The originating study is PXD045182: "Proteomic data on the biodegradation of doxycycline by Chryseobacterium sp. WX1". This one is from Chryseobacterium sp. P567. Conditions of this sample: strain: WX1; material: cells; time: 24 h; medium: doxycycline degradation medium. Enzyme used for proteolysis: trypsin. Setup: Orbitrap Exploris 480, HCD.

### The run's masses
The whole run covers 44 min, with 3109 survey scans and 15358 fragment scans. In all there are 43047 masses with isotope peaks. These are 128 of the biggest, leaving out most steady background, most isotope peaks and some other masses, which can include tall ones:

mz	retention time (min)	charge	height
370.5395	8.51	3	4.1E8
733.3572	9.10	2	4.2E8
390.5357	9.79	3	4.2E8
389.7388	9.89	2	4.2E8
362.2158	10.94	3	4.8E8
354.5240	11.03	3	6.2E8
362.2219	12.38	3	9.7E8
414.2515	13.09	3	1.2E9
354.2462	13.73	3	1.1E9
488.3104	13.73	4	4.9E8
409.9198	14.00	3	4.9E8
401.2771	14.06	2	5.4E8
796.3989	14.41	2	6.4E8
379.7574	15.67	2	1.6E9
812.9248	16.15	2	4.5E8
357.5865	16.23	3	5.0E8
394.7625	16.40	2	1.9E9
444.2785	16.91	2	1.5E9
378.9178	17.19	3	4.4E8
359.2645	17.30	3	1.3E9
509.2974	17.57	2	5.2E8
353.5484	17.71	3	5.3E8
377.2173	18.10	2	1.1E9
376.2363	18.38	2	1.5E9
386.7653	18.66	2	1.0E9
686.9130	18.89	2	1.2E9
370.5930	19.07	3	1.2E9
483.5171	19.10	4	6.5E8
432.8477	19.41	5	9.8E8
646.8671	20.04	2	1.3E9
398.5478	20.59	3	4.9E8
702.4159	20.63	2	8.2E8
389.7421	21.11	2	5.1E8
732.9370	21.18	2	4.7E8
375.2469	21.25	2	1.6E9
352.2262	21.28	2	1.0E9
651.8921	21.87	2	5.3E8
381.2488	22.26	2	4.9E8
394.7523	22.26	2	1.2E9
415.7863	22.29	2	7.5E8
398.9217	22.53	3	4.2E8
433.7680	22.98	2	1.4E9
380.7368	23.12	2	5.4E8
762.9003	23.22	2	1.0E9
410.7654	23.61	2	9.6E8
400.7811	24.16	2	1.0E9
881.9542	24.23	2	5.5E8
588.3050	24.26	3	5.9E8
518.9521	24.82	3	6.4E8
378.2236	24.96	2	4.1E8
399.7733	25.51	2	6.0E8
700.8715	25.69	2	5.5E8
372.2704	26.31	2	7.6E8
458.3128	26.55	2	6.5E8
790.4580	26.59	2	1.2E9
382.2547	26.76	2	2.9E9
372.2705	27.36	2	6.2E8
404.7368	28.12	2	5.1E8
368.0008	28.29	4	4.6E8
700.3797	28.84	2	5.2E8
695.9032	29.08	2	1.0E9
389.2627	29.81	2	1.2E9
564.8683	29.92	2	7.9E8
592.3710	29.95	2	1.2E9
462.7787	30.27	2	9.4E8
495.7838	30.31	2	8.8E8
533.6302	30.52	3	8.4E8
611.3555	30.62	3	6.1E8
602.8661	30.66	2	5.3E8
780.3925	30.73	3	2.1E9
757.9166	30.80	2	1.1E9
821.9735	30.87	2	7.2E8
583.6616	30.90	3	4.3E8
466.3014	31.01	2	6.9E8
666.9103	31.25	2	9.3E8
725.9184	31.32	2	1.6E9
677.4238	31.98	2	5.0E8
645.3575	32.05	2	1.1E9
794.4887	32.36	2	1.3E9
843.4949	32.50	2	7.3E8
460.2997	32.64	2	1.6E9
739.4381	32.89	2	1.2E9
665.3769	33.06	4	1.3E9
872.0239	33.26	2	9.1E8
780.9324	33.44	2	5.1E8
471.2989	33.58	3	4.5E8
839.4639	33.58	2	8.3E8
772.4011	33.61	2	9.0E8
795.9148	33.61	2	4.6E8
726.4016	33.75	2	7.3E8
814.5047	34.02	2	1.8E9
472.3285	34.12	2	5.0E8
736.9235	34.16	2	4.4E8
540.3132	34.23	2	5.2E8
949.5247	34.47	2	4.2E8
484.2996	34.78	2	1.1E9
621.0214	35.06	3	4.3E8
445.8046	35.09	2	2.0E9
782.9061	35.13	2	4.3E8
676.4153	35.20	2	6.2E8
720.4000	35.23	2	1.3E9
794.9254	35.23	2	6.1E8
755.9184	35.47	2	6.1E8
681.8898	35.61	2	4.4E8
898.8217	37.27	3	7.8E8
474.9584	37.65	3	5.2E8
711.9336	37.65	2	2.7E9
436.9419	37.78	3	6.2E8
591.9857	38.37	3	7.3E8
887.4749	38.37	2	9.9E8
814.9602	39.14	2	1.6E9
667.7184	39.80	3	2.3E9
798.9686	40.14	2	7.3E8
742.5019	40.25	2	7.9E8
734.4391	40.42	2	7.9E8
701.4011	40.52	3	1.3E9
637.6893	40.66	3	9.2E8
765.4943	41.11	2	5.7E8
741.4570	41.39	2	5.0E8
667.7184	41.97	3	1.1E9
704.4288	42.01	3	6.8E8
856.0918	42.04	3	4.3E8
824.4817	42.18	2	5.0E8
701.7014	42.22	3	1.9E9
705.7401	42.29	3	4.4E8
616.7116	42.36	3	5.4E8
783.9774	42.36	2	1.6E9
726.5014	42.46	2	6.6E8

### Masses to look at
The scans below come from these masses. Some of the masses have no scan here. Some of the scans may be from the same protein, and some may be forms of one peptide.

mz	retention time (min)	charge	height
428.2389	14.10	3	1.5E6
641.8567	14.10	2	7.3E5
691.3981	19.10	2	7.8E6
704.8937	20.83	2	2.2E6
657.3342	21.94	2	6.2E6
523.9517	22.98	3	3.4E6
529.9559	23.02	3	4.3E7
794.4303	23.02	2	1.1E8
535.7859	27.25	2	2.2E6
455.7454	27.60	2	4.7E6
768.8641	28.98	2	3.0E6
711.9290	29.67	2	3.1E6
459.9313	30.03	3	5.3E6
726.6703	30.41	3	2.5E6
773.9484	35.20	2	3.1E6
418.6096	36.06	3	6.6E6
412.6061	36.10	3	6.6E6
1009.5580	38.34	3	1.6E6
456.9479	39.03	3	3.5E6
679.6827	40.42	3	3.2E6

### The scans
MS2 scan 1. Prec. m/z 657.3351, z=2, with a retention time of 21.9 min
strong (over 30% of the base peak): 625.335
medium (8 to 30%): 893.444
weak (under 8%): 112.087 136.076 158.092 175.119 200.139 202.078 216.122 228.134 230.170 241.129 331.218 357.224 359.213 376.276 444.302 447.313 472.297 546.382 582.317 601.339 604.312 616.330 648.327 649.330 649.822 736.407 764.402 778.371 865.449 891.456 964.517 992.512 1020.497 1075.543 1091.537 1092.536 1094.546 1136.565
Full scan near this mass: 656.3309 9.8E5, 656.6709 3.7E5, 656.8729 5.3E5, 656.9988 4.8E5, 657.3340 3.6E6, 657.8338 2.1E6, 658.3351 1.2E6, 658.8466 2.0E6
Rank 1: (+229.16)-EIEYEVM(+15.99)R (firm)
Protein: Carbamoyl phosphate synthase large chain (carB, A0A411DKQ7, Chryseobacterium indologenes)
Fragment annotation: 112.087 (imm R-17) | 136.076 (imm Y) | 158.092 (y1-17) | 175.119 (y1) | 230.170 (cleaved tag) | 331.218 (a1) | 357.224 (y3-64) | 359.213 (b1) | 444.302 (a2) | 472.297 (b2) | 601.339 (b3) | 625.335 (p-64^2+) | 648.327 (p-18^2+) | 649.330 (y5-64) | 736.407 (a4) | 764.402 (b4) | 778.371 (y6-64) | 865.449 (a5) | 891.456 (y7-64) | 893.444 (b5) | 964.517 (a6) | 992.512 (b6) | 1075.543 (b7-64)

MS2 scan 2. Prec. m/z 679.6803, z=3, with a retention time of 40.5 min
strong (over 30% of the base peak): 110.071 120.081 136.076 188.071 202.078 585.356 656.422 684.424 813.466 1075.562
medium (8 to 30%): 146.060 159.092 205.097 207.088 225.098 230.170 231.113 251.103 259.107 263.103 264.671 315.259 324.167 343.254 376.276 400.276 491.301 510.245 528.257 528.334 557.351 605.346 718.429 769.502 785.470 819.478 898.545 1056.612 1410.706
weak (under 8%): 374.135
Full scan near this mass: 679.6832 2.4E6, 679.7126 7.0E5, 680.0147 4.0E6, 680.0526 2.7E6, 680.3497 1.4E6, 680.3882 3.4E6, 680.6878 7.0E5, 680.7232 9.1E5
Rank 1: (+229.16)-IGQGVEFDYATVHSVW (firm)
Protein: Carbamoyl phosphate synthase large chain (carB, A0A411DKQ7, Chryseobacterium indologenes)
Fragment annotation: 110.071 (imm H) | 120.081 (imm F) | 136.076 (imm Y) | 159.092 (imm W) | 205.097 (y1) | 207.088 (int. HS-18) | 225.098 (int. HS) | 230.170 (cleaved tag) | 263.103 (int. FD) | 315.259 (a1) | 324.167 (int. VHS) | 343.254 (b1) | 400.276 (b2) | 510.245 (y4-18) | 528.257 (y4) | 528.334 (b3) | 585.356 (b4) | 684.424 (b5) | 785.470 (a6) | 813.466 (b6) | 1075.562 (b8) | 1410.706 (b11)

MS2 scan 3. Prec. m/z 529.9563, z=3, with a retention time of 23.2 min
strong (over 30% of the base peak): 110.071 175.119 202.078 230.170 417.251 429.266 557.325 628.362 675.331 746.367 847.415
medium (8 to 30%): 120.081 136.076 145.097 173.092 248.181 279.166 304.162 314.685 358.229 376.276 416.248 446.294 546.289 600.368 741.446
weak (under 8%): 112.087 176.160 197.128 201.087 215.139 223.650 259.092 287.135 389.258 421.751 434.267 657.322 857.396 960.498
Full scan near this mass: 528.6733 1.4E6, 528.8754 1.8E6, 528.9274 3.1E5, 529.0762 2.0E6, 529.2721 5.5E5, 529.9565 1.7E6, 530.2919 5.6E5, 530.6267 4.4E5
Rank 1: (+229.16)-QAQALTAEEIER (firm)
Protein: Carbamoyl phosphate synthase large chain (carB, A0A411DKQ7, Chryseobacterium indologenes)
Fragment annotation: 112.087 (imm R-17) | 145.097 (int. TA-28) | 173.092 (int. TA) | 175.119 (y1) | 197.128 (int. LT-18) | 201.087 (int. AE) | 215.139 (int. LT) | 230.170 (cleaved tag) | 259.092 (int. EE) | 287.135 (y2-17) | 304.162 (y2) | 358.229 (b1) | 429.266 (b2) | 546.289 (y4) | 557.325 (b3) | 600.368 (a4) | 628.362 (b4) | 657.322 (y5-18) | 675.331 (y5) | 741.446 (b5) | 746.367 (y6) | 847.415 (y7) | 960.498 (y8)

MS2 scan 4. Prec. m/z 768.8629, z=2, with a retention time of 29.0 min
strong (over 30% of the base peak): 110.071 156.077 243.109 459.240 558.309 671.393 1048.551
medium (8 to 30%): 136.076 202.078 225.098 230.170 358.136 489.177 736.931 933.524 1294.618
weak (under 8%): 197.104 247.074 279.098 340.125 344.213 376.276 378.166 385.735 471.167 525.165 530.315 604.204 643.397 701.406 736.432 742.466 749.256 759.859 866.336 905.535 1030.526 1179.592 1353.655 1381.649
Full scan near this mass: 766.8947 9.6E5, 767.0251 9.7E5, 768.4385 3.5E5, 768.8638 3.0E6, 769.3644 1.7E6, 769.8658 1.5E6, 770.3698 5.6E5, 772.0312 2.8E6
Rank 1: (+229.16)-NDVIVYDMDSH (firm)
Protein: Pyridoxal phosphate-dependent aminotransferase family protein (EG352_03960, A0AAD0YU77, Chryseobacterium indologenes)
Fragment annotation: 110.071 (imm H) | 136.076 (imm Y) | 156.077 (y1) | 225.098 (y2-18) | 230.170 (cleaved tag) | 243.109 (y2) | 247.074 (int. DM) | 279.098 (int. YD) | 340.125 (y3-18) | 344.213 (b1) | 358.136 (y3) | 378.166 (int. VYD) | 459.240 (b2) | 471.167 (y4-18) | 489.177 (y4) | 525.165 (int. YDMD) | 530.315 (a3) | 558.309 (b3) | 604.204 (y5) | 643.397 (a4) | 671.393 (b4) | 749.256 (y6-18) | 759.859 (p-18^2+) | 866.336 (y7) | 905.535 (a6) | 933.524 (b6) | 1048.551 (b7) | 1179.592 (b8) | 1294.618 (b9) | 1353.655 (a10) | 1381.649 (b10)

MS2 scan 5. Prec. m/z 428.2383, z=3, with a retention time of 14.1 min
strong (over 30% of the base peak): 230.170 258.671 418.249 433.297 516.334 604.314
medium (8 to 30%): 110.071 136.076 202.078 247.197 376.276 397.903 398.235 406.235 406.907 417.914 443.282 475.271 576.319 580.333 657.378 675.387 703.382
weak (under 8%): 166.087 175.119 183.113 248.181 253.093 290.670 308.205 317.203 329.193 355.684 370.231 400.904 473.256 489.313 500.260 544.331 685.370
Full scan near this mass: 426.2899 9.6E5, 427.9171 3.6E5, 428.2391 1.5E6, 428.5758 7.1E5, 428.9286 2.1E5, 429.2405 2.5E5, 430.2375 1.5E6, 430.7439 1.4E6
Rank 1: (+229.16)-STGEVM(+15.99)GK(+229.16) (good)
Protein: Carbamoyl phosphate synthase large chain (carB, A0A411DKQ7, Chryseobacterium indologenes)
Fragment annotation: 230.170 (cleaved tag) | 258.671 (y3-64^2+) | 290.670 (y3^2+) | 317.203 (b1) | 376.276 (y1) | 406.907 (p-64^3+) | 418.249 (b2) | 433.297 (y2) | 475.271 (b3) | 516.334 (y3-64) | 576.319 (a4) | 580.333 (y3) | 604.314 (b4) | 675.387 (a5) | 685.370 (b5-18) | 703.382 (b5)

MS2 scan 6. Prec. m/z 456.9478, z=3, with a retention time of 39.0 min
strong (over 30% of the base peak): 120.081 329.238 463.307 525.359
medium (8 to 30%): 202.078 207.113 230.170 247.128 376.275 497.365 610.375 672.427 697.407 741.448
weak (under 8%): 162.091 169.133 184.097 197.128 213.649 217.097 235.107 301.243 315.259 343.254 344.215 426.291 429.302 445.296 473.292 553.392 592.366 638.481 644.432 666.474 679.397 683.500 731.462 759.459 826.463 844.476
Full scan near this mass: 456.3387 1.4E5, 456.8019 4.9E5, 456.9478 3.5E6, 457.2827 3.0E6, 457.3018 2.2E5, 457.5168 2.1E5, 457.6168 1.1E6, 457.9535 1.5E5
Rank 1: (+229.16)-VPVFSFSK(+229.16) (firm)
Protein: Carbamoyl phosphate synthase large chain (carB, A0A411DKQ7, Chryseobacterium indologenes)
Fragment annotation: 120.081 (imm F) | 169.133 (int. PV-28) | 197.128 (int. PV) | 207.113 (int. FS-28) | 217.097 (int. FS-18) | 230.170 (cleaved tag) | 235.107 (int. FS) | 301.243 (a1) | 329.238 (b1) | 376.275 (y1) | 426.291 (b2) | 445.296 (y2-18) | 463.307 (y2) | 497.365 (a3) | 525.359 (b3) | 592.366 (y3-18) | 610.375 (y3) | 644.432 (a4) | 672.427 (b4) | 679.397 (y4-18) | 697.407 (y4) | 731.462 (a5) | 741.448 (b5-18) | 759.459 (b5) | 826.463 (y5-18) | 844.476 (y5)

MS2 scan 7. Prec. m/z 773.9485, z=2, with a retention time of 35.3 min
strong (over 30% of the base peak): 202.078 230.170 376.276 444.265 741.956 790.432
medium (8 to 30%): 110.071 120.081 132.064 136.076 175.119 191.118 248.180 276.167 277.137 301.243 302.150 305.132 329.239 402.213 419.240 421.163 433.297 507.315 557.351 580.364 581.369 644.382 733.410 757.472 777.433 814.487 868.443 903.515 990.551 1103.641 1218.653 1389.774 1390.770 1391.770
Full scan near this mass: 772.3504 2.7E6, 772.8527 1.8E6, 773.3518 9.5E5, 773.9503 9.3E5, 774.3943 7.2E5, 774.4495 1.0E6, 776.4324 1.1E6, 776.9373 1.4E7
Rank 1: (+229.16)-VDISLGPEMK(+229.16) (firm)
Protein: Carbamoyl phosphate synthase large chain (carB, A0A411DKQ7, Chryseobacterium indologenes)
Fragment annotation: 230.170 (cleaved tag) | 301.243 (a1) | 329.239 (b1) | 376.276 (y1) | 444.265 (b2) | 507.315 (y2) | 557.351 (b3) | 644.382 (b4) | 733.410 (y4) | 757.472 (b5) | 790.432 (y5) | 814.487 (b6) | 903.515 (y6) | 990.551 (y7) | 1103.641 (y8) | 1218.653 (y9)

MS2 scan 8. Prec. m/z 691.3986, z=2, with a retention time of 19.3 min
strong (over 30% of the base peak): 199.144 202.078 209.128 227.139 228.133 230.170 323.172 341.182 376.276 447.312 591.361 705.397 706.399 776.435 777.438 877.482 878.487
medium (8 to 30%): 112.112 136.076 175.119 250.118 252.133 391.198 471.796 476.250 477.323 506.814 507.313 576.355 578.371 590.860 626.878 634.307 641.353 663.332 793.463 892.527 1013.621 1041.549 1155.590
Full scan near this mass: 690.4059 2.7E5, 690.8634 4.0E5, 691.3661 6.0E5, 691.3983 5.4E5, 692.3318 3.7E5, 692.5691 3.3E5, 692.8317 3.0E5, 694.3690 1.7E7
Rank 1: VQYVVNTTTK(+229.16) (firm)
Protein: Carbamoyl phosphate synthase large chain (carB, A0A411DKQ7, Chryseobacterium indologenes)
Fragment annotation: 136.076 (imm Y) | 228.133 (b2) | 230.170 (cleaved tag) | 376.276 (y1) | 391.198 (b3) | 476.250 (int. YVVN) | 477.323 (y2) | 578.371 (y3) | 776.435 (y5-17) | 793.463 (y5) | 892.527 (y6)

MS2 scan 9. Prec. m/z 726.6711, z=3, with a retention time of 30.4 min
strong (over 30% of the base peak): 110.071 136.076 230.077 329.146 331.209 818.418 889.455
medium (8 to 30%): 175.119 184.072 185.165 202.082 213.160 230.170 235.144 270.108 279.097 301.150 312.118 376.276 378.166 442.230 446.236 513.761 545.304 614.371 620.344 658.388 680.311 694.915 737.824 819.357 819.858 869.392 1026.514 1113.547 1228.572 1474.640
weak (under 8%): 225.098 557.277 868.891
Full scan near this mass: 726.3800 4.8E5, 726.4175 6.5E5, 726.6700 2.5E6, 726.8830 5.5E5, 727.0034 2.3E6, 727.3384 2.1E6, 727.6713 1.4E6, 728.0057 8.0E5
Rank 1: NDVIVYDMDSHAC(+57.02)IVDGVR (firm)
Protein: Pyridoxal phosphate-dependent aminotransferase family protein (EG352_03960, A0AAD0YU77, Chryseobacterium indologenes)
Fragment annotation: 110.071 (imm H) | 136.076 (imm Y) | 175.119 (y1) | 185.165 (int. VI-28) | 202.082 (a2) | 213.160 (int. VI) | 225.098 (int. SH) | 230.077 (b2) | 279.097 (int. YD) | 301.150 (a3) | 312.118 (b3-17) | 329.146 (b3) | 331.209 (y3) | 378.166 (int. VYD) | 442.230 (b4) | 446.236 (y4) | 513.761 (y9^2+) | 545.304 (y5) | 557.277 (y10^2+) | 658.388 (y6) | 680.311 (y12^2+) | 737.824 (y13^2+) | 818.418 (y7) | 819.357 (y14^2+) | 819.858 (y14^2+ iso1) | 868.891 (y15^2+) | 869.392 (y15^2+ iso1) | 889.455 (y8) | 1026.514 (y9) | 1113.547 (y10) | 1228.572 (y11) | 1474.640 (y13)

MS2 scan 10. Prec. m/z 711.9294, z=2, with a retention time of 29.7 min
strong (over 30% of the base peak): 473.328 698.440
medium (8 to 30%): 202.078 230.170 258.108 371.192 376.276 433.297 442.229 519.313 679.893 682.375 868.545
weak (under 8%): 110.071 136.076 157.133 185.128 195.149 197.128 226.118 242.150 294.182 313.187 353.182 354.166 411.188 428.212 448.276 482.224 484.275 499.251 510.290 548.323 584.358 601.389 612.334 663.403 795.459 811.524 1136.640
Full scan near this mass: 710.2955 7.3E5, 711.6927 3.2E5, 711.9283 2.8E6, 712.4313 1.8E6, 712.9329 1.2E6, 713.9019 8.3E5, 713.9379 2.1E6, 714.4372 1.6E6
Rank 1: ALQELGIPQPK(+229.16) (firm)
Protein: Carbamoyl phosphate synthase large chain (carB, A0A411DKQ7, Chryseobacterium indologenes)
Fragment annotation: 157.133 (a2) | 185.128 (b2) | 226.118 (int. PQ) | 230.170 (cleaved tag) | 242.150 (int. LQ) | 258.108 (int. QE) | 313.187 (b3) | 353.182 (int. LQE-18) | 371.192 (int. LQE) | 376.276 (y1) | 428.212 (int. QELG) | 442.229 (b4) | 473.328 (y2) | 484.275 (int. LQEL) | 584.358 (y3-17) | 601.389 (y3) | 612.334 (b6) | 698.440 (y4) | 811.524 (y5) | 868.545 (y6)

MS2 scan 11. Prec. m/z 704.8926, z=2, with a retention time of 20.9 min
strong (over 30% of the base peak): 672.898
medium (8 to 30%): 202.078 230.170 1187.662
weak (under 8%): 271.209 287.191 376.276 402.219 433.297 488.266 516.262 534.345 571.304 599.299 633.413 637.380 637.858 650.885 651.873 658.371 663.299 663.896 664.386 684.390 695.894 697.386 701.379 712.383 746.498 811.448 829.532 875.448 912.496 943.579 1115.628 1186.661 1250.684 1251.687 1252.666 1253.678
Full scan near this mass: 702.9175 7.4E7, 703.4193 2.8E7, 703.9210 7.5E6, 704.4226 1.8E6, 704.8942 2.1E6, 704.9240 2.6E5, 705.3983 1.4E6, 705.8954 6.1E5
Rank 1: (+229.16)-GDNM(+15.99)LVTGK(+229.16) (good)
Protein: Glutamine cyclotransferase (EU348_03015, A0A411DII5, Chryseobacterium indologenes)
Fragment annotation: 230.170 (cleaved tag) | 287.191 (b1) | 376.276 (y1) | 402.219 (b2) | 433.297 (y2) | 488.266 (a3) | 516.262 (b3) | 534.345 (y3) | 599.299 (b4-64) | 633.413 (y4) | 663.299 (b4) | 672.898 (p-64^2+) | 695.894 (p-18^2+) | 712.383 (b5-64) | 746.498 (y5) | 811.448 (b6-64) | 829.532 (y6-64) | 875.448 (b6) | 912.496 (b7-64) | 943.579 (y7-64)

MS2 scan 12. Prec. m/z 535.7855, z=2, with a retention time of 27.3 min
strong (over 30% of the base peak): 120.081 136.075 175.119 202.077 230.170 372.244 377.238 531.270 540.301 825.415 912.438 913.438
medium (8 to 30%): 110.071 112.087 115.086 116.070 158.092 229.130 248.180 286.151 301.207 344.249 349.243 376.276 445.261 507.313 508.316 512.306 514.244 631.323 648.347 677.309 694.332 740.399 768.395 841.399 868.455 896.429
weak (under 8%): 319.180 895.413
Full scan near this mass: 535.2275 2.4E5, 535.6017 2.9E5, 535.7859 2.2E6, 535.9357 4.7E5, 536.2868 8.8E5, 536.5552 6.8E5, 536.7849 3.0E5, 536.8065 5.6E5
Rank 1: (+229.16)-FYPMGAR (firm)
Protein: Pyridoxal phosphate-dependent aminotransferase family protein (EG352_03960, A0AAD0YU77, Chryseobacterium indologenes)
Fragment annotation: 112.087 (imm R-17) | 120.081 (imm F) | 136.075 (imm Y) | 158.092 (y1-17) | 175.119 (y1) | 229.130 (y2-17) | 230.170 (cleaved tag) | 286.151 (y3-17) | 349.243 (a1) | 377.238 (b1) | 512.306 (a2) | 514.244 (y5-17) | 531.270 (y5) | 540.301 (b2) | 677.309 (y6-17) | 694.332 (y6) | 740.399 (a4) | 768.395 (b4) | 825.415 (b5)

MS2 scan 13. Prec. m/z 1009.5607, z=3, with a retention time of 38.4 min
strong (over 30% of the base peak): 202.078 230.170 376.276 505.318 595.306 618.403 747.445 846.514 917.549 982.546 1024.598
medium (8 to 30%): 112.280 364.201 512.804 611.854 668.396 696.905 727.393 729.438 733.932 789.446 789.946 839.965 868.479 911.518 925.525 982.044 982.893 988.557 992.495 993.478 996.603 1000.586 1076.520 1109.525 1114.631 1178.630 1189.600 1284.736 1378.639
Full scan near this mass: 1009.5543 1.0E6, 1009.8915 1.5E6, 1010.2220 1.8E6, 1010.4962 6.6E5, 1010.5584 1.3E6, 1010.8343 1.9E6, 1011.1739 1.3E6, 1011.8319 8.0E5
Rank 1: (+229.16)-ERPDALLPTLGGQTGLNM(+15.99)AVELEK(+229.16) (firm)
Protein: Carbamoyl phosphate synthase large chain (carB, A0A411DKQ7, Chryseobacterium indologenes)
Fragment annotation: 230.170 (cleaved tag) | 364.201 (b4^2+) | 376.276 (y1) | 505.318 (y2) | 512.804 (b7^2+) | 611.854 (b9^2+) | 618.403 (y3) | 668.396 (b10^2+) | 696.905 (b11^2+) | 727.393 (b4) | 729.438 (y4-18) | 747.445 (y4) | 789.446 (b13^2+) | 789.946 (b13^2+ iso1) | 839.965 (b14^2+) | 846.514 (y5) | 868.479 (b15^2+) | 911.518 (b6) | 917.549 (y6) | 982.044 (b17^2+) | 982.546 (b17^2+ iso1) | 996.603 (a7) | 1000.586 (y7-64) | 1024.598 (b7) | 1114.631 (y8-64) | 1178.630 (y8) | 1284.736 (y10-64)

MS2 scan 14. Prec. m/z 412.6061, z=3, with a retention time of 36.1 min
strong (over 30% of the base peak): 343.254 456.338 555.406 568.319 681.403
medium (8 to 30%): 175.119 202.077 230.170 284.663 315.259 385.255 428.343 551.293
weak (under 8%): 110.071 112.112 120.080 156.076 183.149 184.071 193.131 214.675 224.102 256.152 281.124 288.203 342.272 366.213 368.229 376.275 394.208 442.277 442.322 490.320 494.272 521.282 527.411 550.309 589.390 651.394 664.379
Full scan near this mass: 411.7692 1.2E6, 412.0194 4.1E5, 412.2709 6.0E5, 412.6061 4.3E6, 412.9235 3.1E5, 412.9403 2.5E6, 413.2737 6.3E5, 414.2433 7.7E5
Rank 1: (+229.16)-IIVLGS(-18.01)GPIR (good)
Protein: Carbamoyl phosphate synthase large chain (carB, A0A411DKQ7, Chryseobacterium indologenes)
Fragment annotation: 175.119 (y1) | 184.071 (int. GS(-18.01)G) | 193.131 (y3^2+) | 224.102 (int. S(-18.01)GP) | 230.170 (cleaved tag) | 256.152 (y5^2+) | 281.124 (int. GS(-18.01)GP) | 284.663 (y6^2+) | 288.203 (y2) | 315.259 (a1) | 343.254 (b1) | 368.229 (y3-17) | 385.255 (y3) | 428.343 (a2) | 442.277 (y4) | 456.338 (b2) | 494.272 (y5-17) | 527.411 (a3) | 550.309 (y6-18) | 551.293 (y6-17) | 555.406 (b3) | 568.319 (y6) | 664.379 (y7-17) | 681.403 (y7)

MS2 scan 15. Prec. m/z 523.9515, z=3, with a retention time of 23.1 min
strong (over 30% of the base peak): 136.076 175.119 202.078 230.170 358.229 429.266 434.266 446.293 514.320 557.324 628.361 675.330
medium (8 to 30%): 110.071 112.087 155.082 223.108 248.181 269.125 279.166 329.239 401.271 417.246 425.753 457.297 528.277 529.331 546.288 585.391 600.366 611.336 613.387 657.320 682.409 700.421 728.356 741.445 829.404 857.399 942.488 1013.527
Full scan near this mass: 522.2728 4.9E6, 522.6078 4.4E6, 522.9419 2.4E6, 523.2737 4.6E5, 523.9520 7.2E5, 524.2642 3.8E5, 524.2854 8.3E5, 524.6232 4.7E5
Compared with scan 3, this peptide measures about 18.01 Da lighter. The peaks in common include that scan's b1, b2, b3, b4, b5, y1, y4 and y5. Shifted by that mass: that scan's y7 to 829.404, y8 to 942.488.
Rank 1: (+229.16)-QAQALT(-18.01)AEEIER (tentative) or (+229.16)-QAQALTAE(-18.01)EIER (speculative)
The fragments leave the site open.
Protein: Carbamoyl phosphate synthase large chain (carB, A0A411DKQ7, Chryseobacterium indologenes), if the peptide is right
Fragment annotation under the best match: 112.087 (imm R-17) | 155.082 (int. T(-18.01)A) | 175.119 (y1) | 230.170 (cleaved tag) | 358.229 (b1) | 401.271 (a2) | 417.246 (y3) | 429.266 (b2) | 528.277 (y4-18) | 529.331 (a3) | 546.288 (y4) | 557.324 (b3) | 600.366 (a4) | 611.336 (b4-17) | 628.361 (b4) | 657.320 (y5-18) | 675.330 (y5) | 728.356 (y6-18) | 741.445 (b5) | 829.404 (y7) | 942.488 (y8) | 1013.527 (y9)

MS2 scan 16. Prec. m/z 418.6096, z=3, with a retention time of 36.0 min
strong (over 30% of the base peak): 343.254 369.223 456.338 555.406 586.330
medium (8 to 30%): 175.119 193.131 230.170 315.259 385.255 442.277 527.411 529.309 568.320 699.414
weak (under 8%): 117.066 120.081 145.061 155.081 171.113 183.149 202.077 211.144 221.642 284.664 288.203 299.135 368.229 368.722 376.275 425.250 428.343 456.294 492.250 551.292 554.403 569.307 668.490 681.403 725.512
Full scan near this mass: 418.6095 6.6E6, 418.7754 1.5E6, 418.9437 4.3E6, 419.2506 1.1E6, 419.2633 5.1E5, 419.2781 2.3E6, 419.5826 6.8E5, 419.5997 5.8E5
Against scan 14, this peptide measures about 18.01 Da heavier. Shared peaks include scan 14's b1, b2, b3, y1, y2, y3, y3^2+ and y4. Shifted by that mass: that scan's y6 to 586.330, y7 to 699.414.
Rank 1: (+229.16)-IIVLGSGPIR (firm)
Protein: Carbamoyl phosphate synthase large chain (carB, A0A411DKQ7, Chryseobacterium indologenes)
Fragment annotation: 117.066 (int. GS-28) | 145.061 (int. GS) | 155.081 (int. GP) | 171.113 (int. LG) | 175.119 (y1) | 183.149 (int. PI-28) | 193.131 (y3^2+) | 211.144 (int. PI) | 221.642 (y4^2+) | 230.170 (cleaved tag) | 284.664 (y6-18^2+) | 288.203 (y2) | 299.135 (int. GSGP) | 315.259 (a1) | 343.254 (b1) | 368.229 (y3-17) | 385.255 (y3) | 425.250 (y4-17) | 428.343 (a2) | 442.277 (y4) | 456.338 (b2) | 527.411 (a3) | 529.309 (y5) | 555.406 (b3) | 568.320 (y6-18) | 569.307 (y6-17) | 586.330 (y6) | 668.490 (b4) | 681.403 (y7-18) | 699.414 (y7) | 725.512 (b5)

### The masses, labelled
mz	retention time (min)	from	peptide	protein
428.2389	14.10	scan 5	(+229.16)-STGEVM(+15.99)GK(+229.16)	carB
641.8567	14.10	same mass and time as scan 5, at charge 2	(+229.16)-STGEVM(+15.99)GK(+229.16)	carB
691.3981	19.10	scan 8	VQYVVNTTTK(+229.16)	carB
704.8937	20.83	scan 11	(+229.16)-GDNM(+15.99)LVTGK(+229.16)	Glutamine cyclotransferase (A0A411DII5)
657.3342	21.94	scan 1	(+229.16)-EIEYEVM(+15.99)R	carB
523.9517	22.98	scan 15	(+229.16)-QAQALT(-18.01)AEEIER (uncertain)	carB, if the peptide is right
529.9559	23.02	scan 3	(+229.16)-QAQALTAEEIER	carB
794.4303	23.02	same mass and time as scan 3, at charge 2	(+229.16)-QAQALTAEEIER	carB
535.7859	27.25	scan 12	(+229.16)-FYPMGAR	Pyridoxal phosphate-dependent aminotransferase family protein (A0AAD0YU77)
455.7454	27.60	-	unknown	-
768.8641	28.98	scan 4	(+229.16)-NDVIVYDMDSH	Pyridoxal phosphate-dependent aminotransferase family protein (A0AAD0YU77)
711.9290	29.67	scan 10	ALQELGIPQPK(+229.16)	carB
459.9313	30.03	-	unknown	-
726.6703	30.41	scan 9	NDVIVYDMDSHAC(+57.02)IVDGVR	Pyridoxal phosphate-dependent aminotransferase family protein (A0AAD0YU77)
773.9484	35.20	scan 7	(+229.16)-VDISLGPEMK(+229.16)	carB
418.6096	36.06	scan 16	(+229.16)-IIVLGSGPIR	carB
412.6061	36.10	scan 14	(+229.16)-IIVLGS(-18.01)GPIR	carB
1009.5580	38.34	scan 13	(+229.16)-ERPDALLPTLGGQTGLNM(+15.99)AVELEK(+229.16)	carB
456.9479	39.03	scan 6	(+229.16)-VPVFSFSK(+229.16)	carB
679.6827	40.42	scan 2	(+229.16)-IGQGVEFDYATVHSVW	carB

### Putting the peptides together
- Scans 1, 2, 3, 5, 6, 7, 8, 10, 13, 14 and 16: 10 peptides of Carbamoyl phosphate synthase large chain (carB, A0A411DKQ7, Chryseobacterium indologenes). These scans cover residues 80-103, 214-221, 412-423, 555-580, 674-684, 886-893, 897-914 and 1004-1013 of its 1059 residues. Scan 15 may belong here too.
- Scans 4, 9 and 12: 3 peptides of Pyridoxal phosphate-dependent aminotransferase family protein (EG352_03960, A0AAD0YU77, Chryseobacterium indologenes). These scans cover residues 77-83 and 129-147 of its 424 residues.